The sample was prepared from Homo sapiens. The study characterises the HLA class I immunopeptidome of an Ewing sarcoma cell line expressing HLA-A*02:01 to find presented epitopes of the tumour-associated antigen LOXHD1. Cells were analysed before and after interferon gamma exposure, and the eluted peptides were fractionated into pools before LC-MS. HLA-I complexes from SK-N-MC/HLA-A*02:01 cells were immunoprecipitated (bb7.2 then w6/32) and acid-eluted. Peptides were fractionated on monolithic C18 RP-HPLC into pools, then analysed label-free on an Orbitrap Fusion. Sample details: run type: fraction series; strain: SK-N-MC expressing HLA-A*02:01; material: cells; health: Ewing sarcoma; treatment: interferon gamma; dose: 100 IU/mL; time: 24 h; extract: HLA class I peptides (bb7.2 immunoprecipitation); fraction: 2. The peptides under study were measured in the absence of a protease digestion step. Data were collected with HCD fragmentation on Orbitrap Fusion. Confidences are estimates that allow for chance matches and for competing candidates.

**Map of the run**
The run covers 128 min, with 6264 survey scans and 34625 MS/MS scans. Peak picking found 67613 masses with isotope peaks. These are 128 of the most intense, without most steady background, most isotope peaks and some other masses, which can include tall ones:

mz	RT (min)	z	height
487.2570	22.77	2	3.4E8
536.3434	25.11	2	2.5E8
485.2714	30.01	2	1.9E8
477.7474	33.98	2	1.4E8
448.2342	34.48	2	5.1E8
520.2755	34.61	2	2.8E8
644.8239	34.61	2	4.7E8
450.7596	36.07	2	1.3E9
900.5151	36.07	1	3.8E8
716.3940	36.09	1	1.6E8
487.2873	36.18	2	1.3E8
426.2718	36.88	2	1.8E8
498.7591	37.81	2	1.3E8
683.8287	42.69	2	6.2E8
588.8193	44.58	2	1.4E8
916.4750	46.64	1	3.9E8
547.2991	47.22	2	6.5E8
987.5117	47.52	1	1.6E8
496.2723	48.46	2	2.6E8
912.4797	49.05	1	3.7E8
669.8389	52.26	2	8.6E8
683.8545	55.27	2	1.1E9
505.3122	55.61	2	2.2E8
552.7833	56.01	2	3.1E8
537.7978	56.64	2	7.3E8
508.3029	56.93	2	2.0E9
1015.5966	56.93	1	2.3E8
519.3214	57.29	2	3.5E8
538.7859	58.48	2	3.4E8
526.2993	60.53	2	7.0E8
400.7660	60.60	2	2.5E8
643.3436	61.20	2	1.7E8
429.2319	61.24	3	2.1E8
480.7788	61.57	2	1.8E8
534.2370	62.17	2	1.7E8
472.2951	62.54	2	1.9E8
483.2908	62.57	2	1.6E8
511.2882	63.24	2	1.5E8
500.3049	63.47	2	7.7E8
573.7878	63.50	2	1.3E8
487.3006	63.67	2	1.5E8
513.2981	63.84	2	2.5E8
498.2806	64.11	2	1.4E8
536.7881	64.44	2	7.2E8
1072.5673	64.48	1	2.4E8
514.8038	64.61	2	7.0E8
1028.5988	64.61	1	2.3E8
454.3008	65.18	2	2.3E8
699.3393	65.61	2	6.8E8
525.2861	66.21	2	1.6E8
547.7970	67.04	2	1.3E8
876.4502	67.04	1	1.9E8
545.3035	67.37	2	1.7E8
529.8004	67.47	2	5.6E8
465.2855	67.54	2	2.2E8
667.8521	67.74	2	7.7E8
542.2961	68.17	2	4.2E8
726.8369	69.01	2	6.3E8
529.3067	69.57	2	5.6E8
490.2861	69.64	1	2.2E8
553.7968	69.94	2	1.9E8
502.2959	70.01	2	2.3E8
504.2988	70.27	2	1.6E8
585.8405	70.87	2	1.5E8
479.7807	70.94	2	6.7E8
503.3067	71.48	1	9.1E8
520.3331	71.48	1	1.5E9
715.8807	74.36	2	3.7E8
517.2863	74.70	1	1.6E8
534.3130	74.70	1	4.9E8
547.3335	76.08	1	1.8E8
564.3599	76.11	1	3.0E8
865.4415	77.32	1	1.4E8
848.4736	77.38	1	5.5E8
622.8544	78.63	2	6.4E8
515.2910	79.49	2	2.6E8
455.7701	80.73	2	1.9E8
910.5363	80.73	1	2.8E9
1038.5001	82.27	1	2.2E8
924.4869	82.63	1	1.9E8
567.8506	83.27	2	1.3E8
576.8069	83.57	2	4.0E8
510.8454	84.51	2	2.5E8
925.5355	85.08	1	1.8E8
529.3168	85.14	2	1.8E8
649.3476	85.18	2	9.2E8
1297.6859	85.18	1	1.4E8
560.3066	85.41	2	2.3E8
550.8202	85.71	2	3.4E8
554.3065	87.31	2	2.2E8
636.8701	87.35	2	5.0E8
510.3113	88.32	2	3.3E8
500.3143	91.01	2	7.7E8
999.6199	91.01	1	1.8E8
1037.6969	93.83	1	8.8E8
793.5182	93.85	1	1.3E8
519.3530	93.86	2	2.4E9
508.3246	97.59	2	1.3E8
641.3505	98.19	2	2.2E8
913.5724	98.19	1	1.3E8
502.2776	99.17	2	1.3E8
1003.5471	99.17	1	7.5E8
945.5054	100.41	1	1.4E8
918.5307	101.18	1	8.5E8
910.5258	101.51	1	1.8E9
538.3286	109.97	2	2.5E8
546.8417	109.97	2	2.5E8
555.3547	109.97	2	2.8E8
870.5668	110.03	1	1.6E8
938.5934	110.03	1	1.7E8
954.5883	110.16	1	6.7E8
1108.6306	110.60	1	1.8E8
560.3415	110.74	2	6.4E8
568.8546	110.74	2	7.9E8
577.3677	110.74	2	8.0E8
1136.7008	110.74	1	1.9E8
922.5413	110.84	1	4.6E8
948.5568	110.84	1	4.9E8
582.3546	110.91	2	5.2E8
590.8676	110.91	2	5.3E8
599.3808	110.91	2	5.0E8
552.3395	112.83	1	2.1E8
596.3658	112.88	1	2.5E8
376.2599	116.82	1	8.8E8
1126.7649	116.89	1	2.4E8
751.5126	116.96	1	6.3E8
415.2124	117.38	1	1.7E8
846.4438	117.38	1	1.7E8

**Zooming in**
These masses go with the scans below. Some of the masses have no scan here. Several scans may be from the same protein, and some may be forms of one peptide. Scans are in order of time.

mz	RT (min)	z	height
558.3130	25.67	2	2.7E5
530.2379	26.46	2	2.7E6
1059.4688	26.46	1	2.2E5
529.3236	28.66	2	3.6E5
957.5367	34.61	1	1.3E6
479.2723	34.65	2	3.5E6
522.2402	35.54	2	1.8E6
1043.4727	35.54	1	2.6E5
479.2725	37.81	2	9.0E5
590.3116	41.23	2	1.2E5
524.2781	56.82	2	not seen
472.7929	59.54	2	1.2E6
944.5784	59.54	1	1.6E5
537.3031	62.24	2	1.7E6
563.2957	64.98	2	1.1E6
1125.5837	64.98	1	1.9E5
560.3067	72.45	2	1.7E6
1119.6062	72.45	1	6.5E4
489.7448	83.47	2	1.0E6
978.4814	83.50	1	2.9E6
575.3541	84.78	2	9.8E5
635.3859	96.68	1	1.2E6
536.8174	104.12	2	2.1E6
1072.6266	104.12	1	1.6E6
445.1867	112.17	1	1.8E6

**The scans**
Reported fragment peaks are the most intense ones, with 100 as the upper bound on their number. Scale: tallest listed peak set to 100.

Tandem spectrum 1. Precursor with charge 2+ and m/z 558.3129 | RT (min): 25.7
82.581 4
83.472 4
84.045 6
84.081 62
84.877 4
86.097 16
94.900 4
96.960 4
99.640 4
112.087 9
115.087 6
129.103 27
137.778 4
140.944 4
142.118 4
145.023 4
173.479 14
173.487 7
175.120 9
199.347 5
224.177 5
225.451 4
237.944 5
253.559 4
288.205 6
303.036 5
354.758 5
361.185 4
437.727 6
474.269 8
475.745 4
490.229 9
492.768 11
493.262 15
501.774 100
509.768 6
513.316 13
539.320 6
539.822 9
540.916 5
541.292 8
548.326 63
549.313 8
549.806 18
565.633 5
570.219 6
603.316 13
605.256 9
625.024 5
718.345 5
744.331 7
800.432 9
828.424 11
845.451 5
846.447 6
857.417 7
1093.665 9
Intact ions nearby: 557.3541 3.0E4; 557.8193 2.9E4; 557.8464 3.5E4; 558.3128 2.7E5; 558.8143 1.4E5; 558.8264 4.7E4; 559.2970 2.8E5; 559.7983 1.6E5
Match: unidentified

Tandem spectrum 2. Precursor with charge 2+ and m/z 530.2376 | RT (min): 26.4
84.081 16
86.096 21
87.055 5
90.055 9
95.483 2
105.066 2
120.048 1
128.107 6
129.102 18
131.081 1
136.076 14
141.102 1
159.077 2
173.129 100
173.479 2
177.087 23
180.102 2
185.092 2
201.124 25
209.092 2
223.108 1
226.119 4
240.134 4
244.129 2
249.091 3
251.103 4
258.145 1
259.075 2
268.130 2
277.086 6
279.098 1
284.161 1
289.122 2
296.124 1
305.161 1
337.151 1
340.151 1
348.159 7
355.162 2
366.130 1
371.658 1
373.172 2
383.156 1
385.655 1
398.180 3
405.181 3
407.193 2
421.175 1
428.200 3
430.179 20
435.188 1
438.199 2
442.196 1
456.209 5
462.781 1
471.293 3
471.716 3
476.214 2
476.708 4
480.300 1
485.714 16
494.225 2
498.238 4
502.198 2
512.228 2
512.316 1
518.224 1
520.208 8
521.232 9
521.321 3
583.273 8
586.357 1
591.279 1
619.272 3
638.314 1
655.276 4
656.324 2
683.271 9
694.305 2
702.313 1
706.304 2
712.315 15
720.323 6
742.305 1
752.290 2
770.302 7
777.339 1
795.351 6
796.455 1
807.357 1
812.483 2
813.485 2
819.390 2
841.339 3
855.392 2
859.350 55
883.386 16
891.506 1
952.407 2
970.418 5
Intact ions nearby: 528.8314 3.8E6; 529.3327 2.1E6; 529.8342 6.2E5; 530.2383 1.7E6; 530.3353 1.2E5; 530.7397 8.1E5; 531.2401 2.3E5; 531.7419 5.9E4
Match: SIM(+15.99)EKDYSA
How sure: 99%
Fragment annotation: a2+ 173.129, y7+ 859.350, b2+ 201.124, y2+ 177.087, L/I immonium 86.096, y7++ 430.179, K-NH3 immonium 84.081, b7+ 883.386, b8++ 485.714, y6+ 712.315, Y immonium 136.076, y1+ 90.055, prec-H2O++ 521.232, y5+ 583.273, int. M(+15.99)EKD 520.208, b3+ 348.159, b6+ 720.323, int. M(+15.99)E 277.086, y7-CH4SO+ 795.351, b8+ 970.418, b8-H2O++ 476.708, int. EK-H2O 240.134, int. YS 251.103, prec-CH4SO++ 498.238, int. M(+15.99)EK 405.181, int. M(+15.99)E-CO 249.091, y7-H2O+ 841.339, y7-CH4SO++ 398.180, y2-H2O+ 159.077, int. KDYS 494.225, y6-H2O+ 694.305, int. KD 244.129, int. EKD-H2O 355.162, int. KDY 407.193, a7+ 855.392, b7-CH4SO+ 819.390, int. EKD 373.172, b8-H2O+ 952.407, b6-CH4SO+ 656.324, int. M(+15.99)E-H2O 259.075, b3-CH4SO+ 284.161, int. DY 279.098, b7++ 442.196, int. YS-CO 223.108, y7-H2O++ 421.175, b6-H2O+ 702.313, int. DYS 366.130, y3+ 340.151, int. EK 258.145

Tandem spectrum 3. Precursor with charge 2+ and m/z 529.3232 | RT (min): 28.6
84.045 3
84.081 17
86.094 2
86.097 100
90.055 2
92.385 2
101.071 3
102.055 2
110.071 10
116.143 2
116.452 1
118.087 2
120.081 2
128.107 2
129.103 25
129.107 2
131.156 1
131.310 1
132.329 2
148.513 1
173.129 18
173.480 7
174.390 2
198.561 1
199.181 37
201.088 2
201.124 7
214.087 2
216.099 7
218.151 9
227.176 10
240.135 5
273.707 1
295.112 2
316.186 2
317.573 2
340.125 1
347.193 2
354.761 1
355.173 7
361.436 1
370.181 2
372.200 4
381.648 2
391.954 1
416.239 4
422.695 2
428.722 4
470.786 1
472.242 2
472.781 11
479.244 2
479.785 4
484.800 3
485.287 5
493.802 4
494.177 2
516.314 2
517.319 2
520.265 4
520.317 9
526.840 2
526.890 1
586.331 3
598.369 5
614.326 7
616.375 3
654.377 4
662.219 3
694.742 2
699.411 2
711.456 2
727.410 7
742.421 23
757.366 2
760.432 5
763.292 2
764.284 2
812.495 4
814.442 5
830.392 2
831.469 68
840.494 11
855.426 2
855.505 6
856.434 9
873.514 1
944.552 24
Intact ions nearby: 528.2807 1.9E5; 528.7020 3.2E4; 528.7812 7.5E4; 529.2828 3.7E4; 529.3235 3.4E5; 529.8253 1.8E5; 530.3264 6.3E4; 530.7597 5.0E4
Match: ILSQRIEKA
How sure: 99%
Fragment annotation: L/I immonium 86.097, y7+ 831.469, a2+ 199.181, y8+ 944.552, K-NH3 immonium 84.081, b7+ 840.494, y8++ 472.781, b2+ 227.176, y2+ 218.151, prec-H2O++ 520.317, int. SQ 216.099, y2-NH3+ 201.124, y6-NH3+ 727.410, y7-NH3+ 814.442, b5+ 598.369, int. LSQR 485.287, int. SQR 372.200, y7++ 416.239, b8++ 484.800, y5+ 616.375, Q immonium 101.071, E-H2O immonium 84.045, y3+ 347.193, b6+ 711.456, E immonium 102.055, y1+ 90.055

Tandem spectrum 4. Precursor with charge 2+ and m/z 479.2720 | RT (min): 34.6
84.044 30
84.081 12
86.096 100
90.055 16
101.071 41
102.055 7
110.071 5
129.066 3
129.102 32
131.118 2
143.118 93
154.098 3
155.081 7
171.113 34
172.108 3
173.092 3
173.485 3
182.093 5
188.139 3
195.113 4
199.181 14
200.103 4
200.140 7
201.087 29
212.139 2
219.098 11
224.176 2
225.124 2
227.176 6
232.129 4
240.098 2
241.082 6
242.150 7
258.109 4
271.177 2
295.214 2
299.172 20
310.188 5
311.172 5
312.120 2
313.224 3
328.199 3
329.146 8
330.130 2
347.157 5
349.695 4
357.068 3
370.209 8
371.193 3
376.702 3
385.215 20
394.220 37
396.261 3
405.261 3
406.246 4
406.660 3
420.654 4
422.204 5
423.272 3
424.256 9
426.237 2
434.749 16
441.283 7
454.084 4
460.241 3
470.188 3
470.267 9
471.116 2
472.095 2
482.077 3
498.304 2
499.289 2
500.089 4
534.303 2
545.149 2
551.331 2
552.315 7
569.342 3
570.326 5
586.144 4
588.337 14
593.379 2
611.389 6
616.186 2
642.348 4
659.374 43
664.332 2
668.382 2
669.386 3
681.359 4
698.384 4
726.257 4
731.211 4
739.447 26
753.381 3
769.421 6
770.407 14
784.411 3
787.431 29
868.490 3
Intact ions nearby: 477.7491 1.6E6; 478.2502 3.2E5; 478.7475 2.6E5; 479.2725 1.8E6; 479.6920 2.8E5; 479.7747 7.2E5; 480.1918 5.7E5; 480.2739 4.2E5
Match: GLQAKIQEA
How sure: 99%
Fragment annotation: L/I immonium 86.096, a2+ 143.118, y6+ 659.374, Q immonium 101.071, y7++ 394.220, b2+ 171.113, E-H2O immonium 84.044, y2-H2O+ 201.087, y7+ 787.431, b7+ 739.447, b3+ 299.172, y7-H2O++ 385.215, b8++ 434.749, y1+ 90.055, y7-NH3+ 770.407, y5+ 588.337, K-NH3 immonium 84.081, y2+ 219.098, prec-H2O++ 470.267, b4+ 370.209, y3-H2O+ 329.146, int. LQAK 441.283, int. LQ 242.150, E immonium 102.055, int. AK 200.140, b6+ 611.389, y7-H2O+ 769.421, y5-H2O+ 570.326, y3+ 347.157, int. QA 200.103, int. QE 258.109, y6-NH3+ 642.348, y4+ 460.241, b8+ 868.490, int. QAK 328.199, int. AKI 313.224, int. QA-CO 172.108, int. IQE 371.193, b6-H2O+ 593.379, int. QE-H2O 240.098, b8-NH3++ 426.237, b5+ 498.304, y3-NH3+ 330.130, int. KIQE 499.289, a3+ 271.177

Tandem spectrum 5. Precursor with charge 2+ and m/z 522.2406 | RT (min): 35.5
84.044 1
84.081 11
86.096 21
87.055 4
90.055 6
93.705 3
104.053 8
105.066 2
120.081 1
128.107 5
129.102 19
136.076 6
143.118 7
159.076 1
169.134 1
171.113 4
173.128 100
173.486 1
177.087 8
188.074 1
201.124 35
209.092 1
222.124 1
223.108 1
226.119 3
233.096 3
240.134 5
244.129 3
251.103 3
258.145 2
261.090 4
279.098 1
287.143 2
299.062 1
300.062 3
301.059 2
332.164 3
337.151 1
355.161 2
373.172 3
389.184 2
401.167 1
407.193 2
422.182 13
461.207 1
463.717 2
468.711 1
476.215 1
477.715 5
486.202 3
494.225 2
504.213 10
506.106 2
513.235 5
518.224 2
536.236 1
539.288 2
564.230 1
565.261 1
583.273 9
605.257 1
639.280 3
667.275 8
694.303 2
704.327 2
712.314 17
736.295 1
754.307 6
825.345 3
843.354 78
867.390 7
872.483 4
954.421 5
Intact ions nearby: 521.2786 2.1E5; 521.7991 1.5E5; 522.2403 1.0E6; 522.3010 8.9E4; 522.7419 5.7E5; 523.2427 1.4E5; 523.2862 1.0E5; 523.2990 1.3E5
Compared with scan 2, this peptide measures about 15.99 Da lighter. Recurring here: that scan's b2+, y1+, y2+, y5+ and y6+. Shifted by that mass, divided by the ion's charge: that scan's b3+ to 332.164, b6+ to 704.327, b7+ to 867.390, b8+ to 954.421, b8++ to 477.715.
Match: SIMEKDYSA
How sure: 99%
Fragment annotation: a2+ 173.128, y7+ 843.354, b2+ 201.124, L/I immonium 86.096, y6+ 712.314, y7++ 422.182, K-NH3 immonium 84.081, int. MEKD 504.213, y5+ 583.273, M immonium 104.053, y2+ 177.087, b7+ 867.390, y1+ 90.055, Y immonium 136.076, b8++ 477.715, int. EK-H2O 240.134, prec-H2O++ 513.235, b8+ 954.421, int. ME 261.090, int. EKD 373.172, b3+ 332.164, int. YS 251.103, y7-H2O+ 825.345, int. ME-CO 233.096, int. KD 244.129, int. KDY 407.193, int. MEK 389.184, int. KDYS 494.225, int. EKD-H2O 355.161, b6+ 704.327, y6-H2O+ 694.303, int. EK 258.145, b4+ 461.207, E-H2O immonium 84.044, int. EKDY 536.236, y2-H2O+ 159.076, int. DY 279.098, y5-H2O+ 565.261, b8-H2O++ 468.711, int. YS-CO 223.108

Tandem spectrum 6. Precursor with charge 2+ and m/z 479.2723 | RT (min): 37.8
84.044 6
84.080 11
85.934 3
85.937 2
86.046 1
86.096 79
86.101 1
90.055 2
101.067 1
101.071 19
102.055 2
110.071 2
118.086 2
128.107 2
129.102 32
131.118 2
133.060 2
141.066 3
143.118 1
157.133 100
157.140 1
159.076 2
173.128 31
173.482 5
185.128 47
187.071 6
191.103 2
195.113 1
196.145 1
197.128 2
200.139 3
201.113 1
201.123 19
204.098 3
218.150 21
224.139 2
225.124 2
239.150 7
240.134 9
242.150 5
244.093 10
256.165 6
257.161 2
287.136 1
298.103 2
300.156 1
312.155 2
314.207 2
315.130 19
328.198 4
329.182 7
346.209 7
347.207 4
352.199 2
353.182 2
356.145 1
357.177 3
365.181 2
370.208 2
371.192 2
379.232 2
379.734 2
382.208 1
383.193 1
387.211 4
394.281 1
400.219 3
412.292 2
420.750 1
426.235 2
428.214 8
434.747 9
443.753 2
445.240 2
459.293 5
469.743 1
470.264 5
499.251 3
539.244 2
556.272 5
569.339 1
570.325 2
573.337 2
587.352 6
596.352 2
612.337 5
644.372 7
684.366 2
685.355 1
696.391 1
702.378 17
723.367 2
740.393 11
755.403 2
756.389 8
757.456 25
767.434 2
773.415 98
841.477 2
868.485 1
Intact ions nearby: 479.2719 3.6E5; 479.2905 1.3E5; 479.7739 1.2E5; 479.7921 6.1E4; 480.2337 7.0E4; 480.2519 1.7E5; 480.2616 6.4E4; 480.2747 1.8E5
Match: AIADQLQKA
How sure: 99%
Fragment annotation: a2+ 157.133, y7+ 773.415, L/I immonium 86.096, b2+ 185.128, y2+ 218.150, y2-NH3+ 201.123, Q immonium 101.071, int. ADQ 315.130, y6+ 702.378, K-NH3 immonium 84.080, b7+ 740.393, int. DQ 244.093, b8++ 434.747, int. IADQ 428.214, y7-NH3+ 756.389, y3-NH3+ 329.182, y3+ 346.209, Q-NH3 immonium 84.044, y5+ 587.352, b3+ 256.165, int. AD 187.071, prec-H2O++ 470.264, int. QL 242.150, y4+ 459.293, b6+ 612.337, y3-H2O+ 328.198, y7++ 387.211, int. DQL 357.177, b5+ 499.251, y2-H2O+ 200.139, y8++ 443.753, b8-NH3++ 426.235, y5-NH3+ 570.325, int. QK 257.161, b4+ 371.192, b7-NH3+ 723.367, y7-H2O+ 755.403, y6-H2O+ 684.366, int. AD-CO 159.076, int. QLQ 370.208, y1+ 90.055, b4-H2O+ 353.182, y6-NH3+ 685.355, b8+ 868.485, int. IAD 300.156
Apparently also in the isolation window: TVIAKVNNV (2+), giving y1+ 118.086, b3+ 314.207, y4+ 445.240, y5+ 573.337, y6+ 644.372, y7+ 757.456

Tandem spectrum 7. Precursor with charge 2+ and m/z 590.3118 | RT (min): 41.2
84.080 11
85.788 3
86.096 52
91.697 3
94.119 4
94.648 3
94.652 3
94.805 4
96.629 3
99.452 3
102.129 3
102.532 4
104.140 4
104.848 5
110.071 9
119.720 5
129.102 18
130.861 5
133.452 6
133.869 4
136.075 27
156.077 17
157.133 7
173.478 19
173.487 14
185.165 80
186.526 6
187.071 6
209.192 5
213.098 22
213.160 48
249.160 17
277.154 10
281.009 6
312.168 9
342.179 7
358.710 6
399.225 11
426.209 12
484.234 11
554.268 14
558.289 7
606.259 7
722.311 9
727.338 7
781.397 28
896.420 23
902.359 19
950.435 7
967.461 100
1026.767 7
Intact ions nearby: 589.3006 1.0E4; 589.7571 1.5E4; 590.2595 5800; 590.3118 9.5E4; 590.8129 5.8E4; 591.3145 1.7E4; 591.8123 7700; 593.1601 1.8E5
Match: VIADGGIQNVGH
How sure: 99%
Fragment annotation: y10+ 967.461, a2+ 185.165, L/I immonium 86.096, b2+ 213.160, y8+ 781.397, y9+ 896.420, y2+ 213.098, y1+ 156.077, y5+ 554.268, y4+ 426.209, y10++ 484.234, b4+ 399.225, y3+ 312.168, H immonium 110.071, int. QNV 342.179, y10-NH3+ 950.435, int. AD 187.071

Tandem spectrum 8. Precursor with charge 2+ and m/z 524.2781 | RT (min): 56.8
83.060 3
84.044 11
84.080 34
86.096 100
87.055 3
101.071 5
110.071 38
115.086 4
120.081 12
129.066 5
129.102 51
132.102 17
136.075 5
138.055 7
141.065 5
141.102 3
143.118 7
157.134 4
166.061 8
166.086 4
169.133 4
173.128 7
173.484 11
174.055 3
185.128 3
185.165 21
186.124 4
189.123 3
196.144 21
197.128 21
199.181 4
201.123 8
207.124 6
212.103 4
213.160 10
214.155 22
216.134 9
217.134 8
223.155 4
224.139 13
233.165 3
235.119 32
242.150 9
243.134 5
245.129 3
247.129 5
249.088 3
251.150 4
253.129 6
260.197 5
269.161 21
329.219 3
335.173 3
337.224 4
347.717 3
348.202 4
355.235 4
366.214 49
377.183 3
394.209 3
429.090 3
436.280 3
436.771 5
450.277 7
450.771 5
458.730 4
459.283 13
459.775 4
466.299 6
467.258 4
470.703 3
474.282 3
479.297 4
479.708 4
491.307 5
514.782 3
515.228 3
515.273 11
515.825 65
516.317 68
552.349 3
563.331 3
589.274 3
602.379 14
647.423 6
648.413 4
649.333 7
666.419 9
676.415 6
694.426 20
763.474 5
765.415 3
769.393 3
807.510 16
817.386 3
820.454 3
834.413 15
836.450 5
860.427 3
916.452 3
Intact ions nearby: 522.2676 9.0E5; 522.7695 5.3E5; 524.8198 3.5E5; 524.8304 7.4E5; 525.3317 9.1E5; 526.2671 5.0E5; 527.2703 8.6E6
Match: no confident match
Some peaks fit a peptide that may have been co-isolated: QLISKIPHI (2+), giving y1+ 132.102, b2+ 242.150, y2+ 269.161, b3+ 355.235, y3+ 366.214, y4+ 479.297, y6+ 694.426, y7+ 807.510

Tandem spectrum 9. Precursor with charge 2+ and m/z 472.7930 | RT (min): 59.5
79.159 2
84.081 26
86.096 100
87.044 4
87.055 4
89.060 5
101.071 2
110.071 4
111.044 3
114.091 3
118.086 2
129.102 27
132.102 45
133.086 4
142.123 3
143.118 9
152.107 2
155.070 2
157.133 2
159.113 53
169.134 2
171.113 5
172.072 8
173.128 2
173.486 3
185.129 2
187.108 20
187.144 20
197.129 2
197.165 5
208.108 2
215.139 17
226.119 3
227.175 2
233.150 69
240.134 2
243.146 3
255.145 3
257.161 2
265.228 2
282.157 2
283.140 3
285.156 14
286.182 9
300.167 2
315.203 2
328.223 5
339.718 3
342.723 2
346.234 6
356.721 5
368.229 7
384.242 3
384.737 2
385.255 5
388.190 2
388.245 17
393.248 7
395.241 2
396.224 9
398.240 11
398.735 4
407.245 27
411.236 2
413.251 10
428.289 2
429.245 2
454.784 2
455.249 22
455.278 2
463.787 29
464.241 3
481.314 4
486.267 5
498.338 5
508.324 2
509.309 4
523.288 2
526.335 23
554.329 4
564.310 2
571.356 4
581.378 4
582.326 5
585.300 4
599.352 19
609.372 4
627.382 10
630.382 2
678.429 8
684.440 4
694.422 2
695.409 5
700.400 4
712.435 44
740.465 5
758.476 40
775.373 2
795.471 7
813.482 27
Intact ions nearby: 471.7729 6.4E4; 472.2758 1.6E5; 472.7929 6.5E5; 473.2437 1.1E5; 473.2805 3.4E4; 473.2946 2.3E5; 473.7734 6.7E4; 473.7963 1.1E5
Match: SVKNGILTI
How sure: 99%
Fragment annotation: L/I immonium 86.096, y2+ 233.150, a2+ 159.113, y1+ 132.102, b7+ 712.435, y7+ 758.476, prec-H2O++ 463.787, b8++ 407.245, b8+ 813.482, K-NH3 immonium 84.081, b2+ 187.108, b6+ 599.352, y2-H2O+ 215.139, int. NGI 285.156, b8-H2O++ 398.240, int. KNGI 413.251, int. GI-CO 143.118, int. NG 172.072, b8-H2O+ 795.471, y3+ 346.234, b6-NH3+ 582.326, b7-NH3+ 695.409, y7-H2O+ 740.465, int. GI 171.113, y3-H2O+ 328.223, b5+ 486.267, b7++ 356.721, b8-NH3++ 398.735, a7+ 684.440, N immonium 87.055, a6+ 571.356, y1-H2O+ 114.091, int. KN 243.146, y6+ 630.382, int. IL 227.175, int. KNG 300.167, b7-H2O+ 694.422, b4-H2O+ 411.236, b4+ 429.245, b3+ 315.203

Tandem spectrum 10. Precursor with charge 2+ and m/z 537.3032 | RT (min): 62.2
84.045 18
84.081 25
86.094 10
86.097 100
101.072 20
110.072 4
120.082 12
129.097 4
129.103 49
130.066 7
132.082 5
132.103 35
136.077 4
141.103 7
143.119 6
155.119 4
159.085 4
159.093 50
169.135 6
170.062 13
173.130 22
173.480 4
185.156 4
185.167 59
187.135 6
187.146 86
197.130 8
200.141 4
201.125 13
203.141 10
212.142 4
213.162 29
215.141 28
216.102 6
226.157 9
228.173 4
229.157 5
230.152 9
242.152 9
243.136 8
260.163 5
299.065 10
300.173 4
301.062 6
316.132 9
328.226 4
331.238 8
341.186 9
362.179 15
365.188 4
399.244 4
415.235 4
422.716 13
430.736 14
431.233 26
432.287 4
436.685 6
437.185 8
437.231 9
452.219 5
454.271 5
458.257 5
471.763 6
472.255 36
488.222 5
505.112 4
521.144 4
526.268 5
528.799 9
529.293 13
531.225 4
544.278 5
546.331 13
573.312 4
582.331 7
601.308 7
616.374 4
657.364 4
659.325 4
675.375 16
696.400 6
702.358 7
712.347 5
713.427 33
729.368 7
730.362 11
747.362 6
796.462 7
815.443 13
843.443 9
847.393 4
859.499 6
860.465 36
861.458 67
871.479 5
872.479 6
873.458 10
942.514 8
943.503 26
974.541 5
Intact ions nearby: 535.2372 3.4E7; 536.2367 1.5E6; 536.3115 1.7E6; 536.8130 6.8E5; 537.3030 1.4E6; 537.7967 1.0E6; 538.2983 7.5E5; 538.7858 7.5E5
Match: VLWENTKAL
How sure: 99%
Fragment annotation: L/I immonium 86.097, y7+ 861.458, a2+ 185.167, W immonium 159.093, y1+ 132.103, b2+ 213.162, y7++ 431.233, K-NH3 immonium 84.081, E-H2O immonium 84.045, y6+ 675.375, y7-NH3++ 422.716, y5+ 546.331, y2+ 203.141, prec-NH3++ 528.799, y7-H2O+ 843.443, y3+ 331.238, b8+ 942.514, b8++ 471.763, y8+ 974.541, b7+ 871.479, y6-H2O+ 657.364, int. WENT 531.225, y4+ 432.287, int. NTKA 415.235, b3+ 399.244
Apparently also in the isolation window: TIM(+15.99)PKDIQL (2+), giving b2+ 215.141, y2+ 260.163, b3+ 362.179, y5+ 616.374, b6+ 702.358, y6+ 713.427, b7+ 815.443, y7+ 860.465, b8+ 943.503

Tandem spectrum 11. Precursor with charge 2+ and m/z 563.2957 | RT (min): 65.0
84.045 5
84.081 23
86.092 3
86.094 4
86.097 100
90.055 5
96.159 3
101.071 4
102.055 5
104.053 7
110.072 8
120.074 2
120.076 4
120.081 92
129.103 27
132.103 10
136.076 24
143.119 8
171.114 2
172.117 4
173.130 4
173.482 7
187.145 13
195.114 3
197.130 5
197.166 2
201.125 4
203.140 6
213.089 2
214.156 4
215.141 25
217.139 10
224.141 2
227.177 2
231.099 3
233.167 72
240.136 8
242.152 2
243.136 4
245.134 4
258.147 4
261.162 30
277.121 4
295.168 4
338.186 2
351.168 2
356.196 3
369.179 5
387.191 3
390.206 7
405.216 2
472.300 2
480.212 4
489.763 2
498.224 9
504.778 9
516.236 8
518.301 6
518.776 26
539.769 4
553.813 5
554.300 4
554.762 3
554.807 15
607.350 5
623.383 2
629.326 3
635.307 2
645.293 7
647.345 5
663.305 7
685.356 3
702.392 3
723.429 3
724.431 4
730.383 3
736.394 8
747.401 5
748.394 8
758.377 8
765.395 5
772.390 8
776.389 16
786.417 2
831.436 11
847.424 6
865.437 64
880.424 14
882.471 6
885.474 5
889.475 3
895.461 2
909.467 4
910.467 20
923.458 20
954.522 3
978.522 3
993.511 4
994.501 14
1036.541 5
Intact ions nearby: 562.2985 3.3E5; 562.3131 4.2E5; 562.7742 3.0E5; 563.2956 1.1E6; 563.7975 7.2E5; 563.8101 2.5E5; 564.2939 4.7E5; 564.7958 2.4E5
Match: FIEEKEFLA
How sure: 99%
Fragment annotation: L/I immonium 86.097, F immonium 120.081, a2+ 233.167, y7+ 865.437, b2+ 261.162, b8++ 518.776, int. IE-CO 215.141, K-NH3 immonium 84.081, b7+ 923.458, b6+ 776.389, int. EK-H2O 240.136, b6-H2O+ 758.377, a6+ 748.394, y6+ 736.394, int. EEKE 516.236, b3+ 390.206, y7-H2O+ 847.424, y2+ 203.140, int. KEFL 518.301, E-H2O immonium 84.045, y5+ 607.350, b8+ 1036.541, y1+ 90.055, E immonium 102.055, int. EEK-H2O 369.179, b5+ 647.345, int. IE 243.136, int. EK 258.147, int. EF 277.121, int. EEK 387.191, y8+ 978.522, a7+ 895.461, y8++ 489.763, int. KEF 405.216

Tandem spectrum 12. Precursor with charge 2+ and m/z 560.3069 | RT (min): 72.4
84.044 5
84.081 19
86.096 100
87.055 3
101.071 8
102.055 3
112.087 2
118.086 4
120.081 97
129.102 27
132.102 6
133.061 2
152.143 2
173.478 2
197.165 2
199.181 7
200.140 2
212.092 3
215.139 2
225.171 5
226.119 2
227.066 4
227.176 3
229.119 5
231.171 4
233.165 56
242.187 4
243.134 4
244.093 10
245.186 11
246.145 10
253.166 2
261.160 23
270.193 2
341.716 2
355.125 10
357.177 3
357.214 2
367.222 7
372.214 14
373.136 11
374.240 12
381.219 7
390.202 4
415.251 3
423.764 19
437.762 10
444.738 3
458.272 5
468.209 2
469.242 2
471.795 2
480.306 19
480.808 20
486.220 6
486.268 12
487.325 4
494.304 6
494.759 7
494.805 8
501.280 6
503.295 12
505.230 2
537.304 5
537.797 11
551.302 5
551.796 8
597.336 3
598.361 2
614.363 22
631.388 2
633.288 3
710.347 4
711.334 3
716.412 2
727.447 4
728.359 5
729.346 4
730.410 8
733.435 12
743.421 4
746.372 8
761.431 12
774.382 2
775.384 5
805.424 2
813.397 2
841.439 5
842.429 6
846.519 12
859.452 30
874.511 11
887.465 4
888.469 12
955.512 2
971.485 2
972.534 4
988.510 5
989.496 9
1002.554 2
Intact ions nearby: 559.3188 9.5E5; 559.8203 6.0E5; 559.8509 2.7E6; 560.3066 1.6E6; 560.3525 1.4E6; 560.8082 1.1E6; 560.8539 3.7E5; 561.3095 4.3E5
Match: FLEDQLKNL
How sure: 99%
Fragment annotation: L/I immonium 86.096, F immonium 120.081, a2+ 233.165, y7+ 859.452, b2+ 261.160, K-NH3 immonium 84.081, y3+ 374.240, int. EDQ 373.136, int. DQ 244.093, y2+ 246.145, int. EDQ-H2O 355.125, y6+ 730.410, b6+ 746.372, Q immonium 101.071, prec-NH3++ 551.796, b8++ 494.759, y1+ 132.102, y7-NH3+ 842.429, int. LEDQ 486.220, E-H2O immonium 84.044, prec-H2O++ 551.302, b8+ 988.510, b6-H2O+ 728.359, y2-NH3+ 229.119, y7-H2O+ 841.439, b6-NH3+ 729.346, y4+ 487.325, y8+ 972.534, int. LK 242.187, int. LE 243.134, b3+ 390.202, N immonium 87.055, b5+ 633.288, E immonium 102.055, int. DQL 357.177, b4+ 505.230, int. LE-CO 215.139, b8-NH3+ 971.485, y5-NH3+ 598.361, y3-NH3+ 357.214, y8-NH3+ 955.512
Apparently also in the isolation window: RLSEKFILL (2+), giving y2+ 245.186, b2+ 270.193, b4+ 486.268, b5+ 614.363, b6+ 761.431, b7+ 874.511

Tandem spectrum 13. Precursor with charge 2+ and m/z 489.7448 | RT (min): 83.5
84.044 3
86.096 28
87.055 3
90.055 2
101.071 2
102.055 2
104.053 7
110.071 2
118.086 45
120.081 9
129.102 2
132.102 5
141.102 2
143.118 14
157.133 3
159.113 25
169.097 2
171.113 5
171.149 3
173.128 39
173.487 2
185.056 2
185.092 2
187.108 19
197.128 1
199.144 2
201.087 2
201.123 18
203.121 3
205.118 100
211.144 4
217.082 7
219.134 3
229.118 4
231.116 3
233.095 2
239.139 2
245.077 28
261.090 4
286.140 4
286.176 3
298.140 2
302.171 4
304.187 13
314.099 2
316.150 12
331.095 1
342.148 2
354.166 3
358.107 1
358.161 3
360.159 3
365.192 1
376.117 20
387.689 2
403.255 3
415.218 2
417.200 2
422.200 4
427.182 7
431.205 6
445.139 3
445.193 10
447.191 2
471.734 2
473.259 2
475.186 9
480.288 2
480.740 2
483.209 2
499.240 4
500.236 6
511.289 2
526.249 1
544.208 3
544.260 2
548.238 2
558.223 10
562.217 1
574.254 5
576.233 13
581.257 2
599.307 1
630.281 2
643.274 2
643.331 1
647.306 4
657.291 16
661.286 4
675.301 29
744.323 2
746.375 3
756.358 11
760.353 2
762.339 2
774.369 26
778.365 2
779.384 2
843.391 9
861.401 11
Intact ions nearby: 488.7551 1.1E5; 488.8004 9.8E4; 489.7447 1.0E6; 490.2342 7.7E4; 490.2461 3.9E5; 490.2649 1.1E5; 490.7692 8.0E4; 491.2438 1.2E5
Match: SLDEMVVSV
How sure: 99%
Fragment annotation: y2+ 205.118, y1+ 118.086, a2+ 173.128, b6+ 675.301, int. DE 245.077, L/I immonium 86.096, b7+ 774.369, int. DEM 376.117, y2-H2O+ 187.108, b2+ 201.123, b6-H2O+ 657.291, b5+ 576.233, y3+ 304.187, b3+ 316.150, b8+ 861.401, b7-H2O+ 756.358, b4+ 445.193, b5-H2O+ 558.223, b8-H2O+ 843.391, int. DEMV 475.186, b4-H2O+ 427.182, int. DE-CO 217.082, M immonium 104.053, int. LD 229.118, a6+ 647.306, int. EM 261.090, y3-H2O+ 286.176, y4+ 403.255, int. MV 231.116, int. EMV 360.159, int. MV-CO 203.121, a7+ 746.375, int. VV-CO 171.149, int. LDE 358.161, E-H2O immonium 84.044, b3-H2O+ 298.140, y7+ 778.365, int. VV 199.144, int. EM-CO 233.095, prec-H2O++ 480.740, a4+ 417.200, int. EMV-H2O 342.148, a5+ 548.238, y7-H2O+ 760.353, E immonium 102.055, int. DEM-H2O 358.107

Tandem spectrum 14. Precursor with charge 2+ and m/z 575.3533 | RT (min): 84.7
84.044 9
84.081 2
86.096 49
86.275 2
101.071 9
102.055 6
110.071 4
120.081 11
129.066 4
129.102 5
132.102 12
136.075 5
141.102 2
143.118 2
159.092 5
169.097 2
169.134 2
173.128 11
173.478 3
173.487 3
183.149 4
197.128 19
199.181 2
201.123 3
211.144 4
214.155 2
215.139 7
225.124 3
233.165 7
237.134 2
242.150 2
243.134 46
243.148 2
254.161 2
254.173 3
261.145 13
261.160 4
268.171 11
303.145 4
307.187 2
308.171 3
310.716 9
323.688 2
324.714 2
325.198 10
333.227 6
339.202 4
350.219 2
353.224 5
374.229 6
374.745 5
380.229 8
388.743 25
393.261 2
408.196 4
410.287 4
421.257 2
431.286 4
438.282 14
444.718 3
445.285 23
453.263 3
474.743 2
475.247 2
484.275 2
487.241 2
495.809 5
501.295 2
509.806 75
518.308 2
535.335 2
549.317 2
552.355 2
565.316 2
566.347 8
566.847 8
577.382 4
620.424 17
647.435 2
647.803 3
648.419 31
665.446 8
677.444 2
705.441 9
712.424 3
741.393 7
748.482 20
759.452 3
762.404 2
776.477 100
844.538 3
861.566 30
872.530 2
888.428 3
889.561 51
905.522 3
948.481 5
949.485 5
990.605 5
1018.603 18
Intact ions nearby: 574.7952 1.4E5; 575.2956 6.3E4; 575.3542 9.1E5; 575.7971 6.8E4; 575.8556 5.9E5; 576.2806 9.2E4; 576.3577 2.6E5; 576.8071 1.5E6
Match: APRLPLQIEI
How sure: 99%
Fragment annotation: b7+ 776.477, b9++ 509.806, b8+ 889.561, L/I immonium 86.096, y2-H2O+ 243.134, b6+ 648.419, a8+ 861.566, b7++ 388.743, b8++ 445.285, a7+ 748.482, b9+ 1018.603, a6+ 620.424, b4+ 438.282, y2+ 261.145, y1+ 132.102, b5++ 268.171, b3+ 325.198, Q immonium 101.071, E-H2O immonium 84.044, int. PRLPLQ 705.441, prec-H2O++ iso1 566.847, b7-NH3++ 380.229, prec-H2O++ 566.347, y3+ 374.229, E immonium 102.055, a9+ 990.605, int. PRLPL 577.382, int. PLQ 339.202, a4+ 410.287, int. LP-CO 183.149, int. LP 211.144, b3-NH3+ 308.171, b7-NH3+ 759.452, y6+ 712.424, b8-NH3+ 872.530, int. LQ-CO 214.155, b9-NH3++ 501.295, b4-NH3+ 421.257, a2+ 141.102, int. LQ 242.150, b3-H2O+ 307.187, b6++ 324.714, b2+ 169.097, int. PR 254.161, b5+ 535.335, b5-NH3+ 518.308, y4-H2O+ 484.275

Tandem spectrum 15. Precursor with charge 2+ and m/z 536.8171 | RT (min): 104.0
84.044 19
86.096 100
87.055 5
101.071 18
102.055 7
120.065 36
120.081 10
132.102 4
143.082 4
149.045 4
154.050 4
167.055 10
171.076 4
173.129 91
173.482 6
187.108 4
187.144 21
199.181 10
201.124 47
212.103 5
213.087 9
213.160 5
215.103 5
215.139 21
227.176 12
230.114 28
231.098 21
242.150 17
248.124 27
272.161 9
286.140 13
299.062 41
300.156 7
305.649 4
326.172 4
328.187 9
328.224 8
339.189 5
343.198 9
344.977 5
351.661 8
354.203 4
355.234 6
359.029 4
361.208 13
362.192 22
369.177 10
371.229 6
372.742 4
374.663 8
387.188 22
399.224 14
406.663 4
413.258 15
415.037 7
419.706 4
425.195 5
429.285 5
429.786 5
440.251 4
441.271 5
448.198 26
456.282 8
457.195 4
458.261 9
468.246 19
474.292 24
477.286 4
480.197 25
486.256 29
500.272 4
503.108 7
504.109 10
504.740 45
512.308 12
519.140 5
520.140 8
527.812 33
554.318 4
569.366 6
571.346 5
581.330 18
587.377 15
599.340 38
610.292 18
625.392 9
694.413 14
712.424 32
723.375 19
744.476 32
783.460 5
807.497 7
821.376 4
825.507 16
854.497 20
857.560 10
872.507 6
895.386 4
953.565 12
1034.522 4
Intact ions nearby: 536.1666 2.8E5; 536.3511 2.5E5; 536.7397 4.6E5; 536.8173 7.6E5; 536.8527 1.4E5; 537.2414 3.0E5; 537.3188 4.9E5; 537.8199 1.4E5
Match: SLADVILLQT
How sure: 99%
Fragment annotation: L/I immonium 86.096, a2+ 173.129, b2+ 201.124, b6+ 599.340, y1+ 120.065, prec-H2O++ 527.812, b7+ 712.424, b5+ 486.256, y2-H2O+ 230.114, y2+ 248.124, y4+ 474.292, b4+ 387.188, y2-NH3+ 231.098, y8-H2O+ 854.497, b5-H2O+ 468.246, Q-NH3 immonium 84.044, Q immonium 101.071, b6-H2O+ 581.330, int. LQ 242.150, b8+ 825.507, y5+ 587.377, b7-H2O+ 694.413, int. LADV 399.224, int. ADV 286.140, y3+ 361.208, int. IL 227.176, b9+ 953.565, b4-H2O+ 369.177, int. IL-CO 199.181, b3+ 272.161, y3-H2O+ 343.198, int. DVI 328.187, a5+ 458.261, y4-H2O+ 456.282, int. LAD 300.156, b8-H2O+ 807.497, y1-H2O+ 102.055, int. LLQ 355.234, y8+ 872.507, y5-H2O+ 569.366, int. DVIL 441.271, int. DV 215.103, int. VI 213.160, y7-H2O+ 783.460, a6+ 571.346, int. DV-CO 187.108

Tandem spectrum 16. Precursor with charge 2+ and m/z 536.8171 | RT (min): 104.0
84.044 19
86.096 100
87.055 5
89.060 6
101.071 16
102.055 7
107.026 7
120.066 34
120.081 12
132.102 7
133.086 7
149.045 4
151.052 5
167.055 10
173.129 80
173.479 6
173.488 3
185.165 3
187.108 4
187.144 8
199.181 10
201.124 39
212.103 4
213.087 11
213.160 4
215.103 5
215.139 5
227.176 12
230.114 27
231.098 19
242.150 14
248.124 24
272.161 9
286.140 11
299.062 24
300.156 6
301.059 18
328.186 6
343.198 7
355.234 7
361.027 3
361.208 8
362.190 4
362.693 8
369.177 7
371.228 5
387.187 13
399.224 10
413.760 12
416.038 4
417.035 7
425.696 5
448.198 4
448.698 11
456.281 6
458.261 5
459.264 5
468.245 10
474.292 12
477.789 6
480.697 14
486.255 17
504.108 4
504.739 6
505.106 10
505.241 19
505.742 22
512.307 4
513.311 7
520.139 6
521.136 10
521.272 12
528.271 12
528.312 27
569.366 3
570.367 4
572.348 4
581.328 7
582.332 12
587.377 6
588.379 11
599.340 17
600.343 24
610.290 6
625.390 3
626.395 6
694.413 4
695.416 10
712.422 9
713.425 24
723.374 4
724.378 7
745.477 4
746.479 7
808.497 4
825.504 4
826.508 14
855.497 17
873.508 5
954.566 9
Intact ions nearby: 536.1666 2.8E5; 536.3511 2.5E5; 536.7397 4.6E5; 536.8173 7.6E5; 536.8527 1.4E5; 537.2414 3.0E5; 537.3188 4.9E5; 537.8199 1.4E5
The same precursor as scan 15 and at about the same time. Recurring here: that scan's b6+, b7+, b8+, y1+, y2+, y3+, y4+ and y5+.
Match: SLADVILLQT
How sure: 99%
Fragment annotation: L/I immonium 86.096, a2+ 173.129, b2+ 201.124, y1+ 120.066, y2-H2O+ 230.114, y2+ 248.124, y2-NH3+ 231.098, Q-NH3 immonium 84.044, b5+ 486.255, b6+ 599.340, Q immonium 101.071, int. LQ 242.150, b4+ 387.187, y4+ 474.292, int. IL 227.176, int. ADV 286.140, b5-H2O+ 468.245, int. IL-CO 199.181, int. LADV 399.224, b7+ 712.422, b3+ 272.161, y3+ 361.208, int. LLQ 355.234, b4-H2O+ 369.177, y1-H2O+ 102.055, y3-H2O+ 343.198, b6-H2O+ 581.328, int. DVI 328.186, int. LAD 300.156, y4-H2O+ 456.281, y5+ 587.377, int. DV 215.103, a5+ 458.261, int. VI 213.160, b8+ 825.504, int. DV-CO 187.108, b7-H2O+ 694.413, y5-H2O+ 569.366, int. VI-CO 185.165

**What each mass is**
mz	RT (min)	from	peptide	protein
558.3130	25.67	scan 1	unlabelled	-
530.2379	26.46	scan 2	SIM(+15.99)EKDYSA	SYNE2
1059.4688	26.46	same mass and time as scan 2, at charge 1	SIM(+15.99)EKDYSA	SYNE2
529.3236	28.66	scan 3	ILSQRIEKA	SYNE2
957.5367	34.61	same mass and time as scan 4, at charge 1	GLQAKIQEA	SYNE2
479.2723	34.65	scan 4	GLQAKIQEA	SYNE2
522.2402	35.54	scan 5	SIMEKDYSA	SYNE2
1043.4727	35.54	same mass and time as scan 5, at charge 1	SIMEKDYSA	SYNE2
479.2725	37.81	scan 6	AIADQLQKA	SYNE2
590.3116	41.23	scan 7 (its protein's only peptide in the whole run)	VIADGGIQNVGH	IMPDH2 (rests on one peptide)
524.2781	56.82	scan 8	unlabelled	-
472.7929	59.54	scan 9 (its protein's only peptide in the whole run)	SVKNGILTI	ASAP1 (rests on one peptide)
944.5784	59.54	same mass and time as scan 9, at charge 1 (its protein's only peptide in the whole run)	SVKNGILTI	ASAP1 (rests on one peptide)
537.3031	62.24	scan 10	VLWENTKAL	SYNE2
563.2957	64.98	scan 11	FIEEKEFLA	SYNE2
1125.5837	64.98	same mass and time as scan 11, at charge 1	FIEEKEFLA	SYNE2
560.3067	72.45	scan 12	FLEDQLKNL	SYNE2
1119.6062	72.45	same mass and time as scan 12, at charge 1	FLEDQLKNL	SYNE2
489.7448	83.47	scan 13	SLDEMVVSV	TMEM132B
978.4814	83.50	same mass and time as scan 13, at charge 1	SLDEMVVSV	TMEM132B
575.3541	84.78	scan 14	APRLPLQIEI	TMEM132B
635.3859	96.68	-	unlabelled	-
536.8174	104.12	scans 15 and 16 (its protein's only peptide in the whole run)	SLADVILLQT	GSTA4 (rests on one peptide)
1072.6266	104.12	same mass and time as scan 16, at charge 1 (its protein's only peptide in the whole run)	SLADVILLQT	GSTA4 (rests on one peptide)
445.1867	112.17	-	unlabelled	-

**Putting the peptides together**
- Scans 2, 3, 4, 5, 6, 10, 11 and 12: 7 peptides of Nesprin-2 (SYNE2, Q8WXH0). These scans cover residues 525-533, 811-819, 1102-1110, 1514-1522, 2912-2920, 3086-3094 and 5372-5380 of its 6885 residues.
- Scans 13 and 14: 2 peptides of Transmembrane protein 132B (TMEM132B, Q14DG7). These scans cover residues 514-523 and 729-737 of its 1078 residues.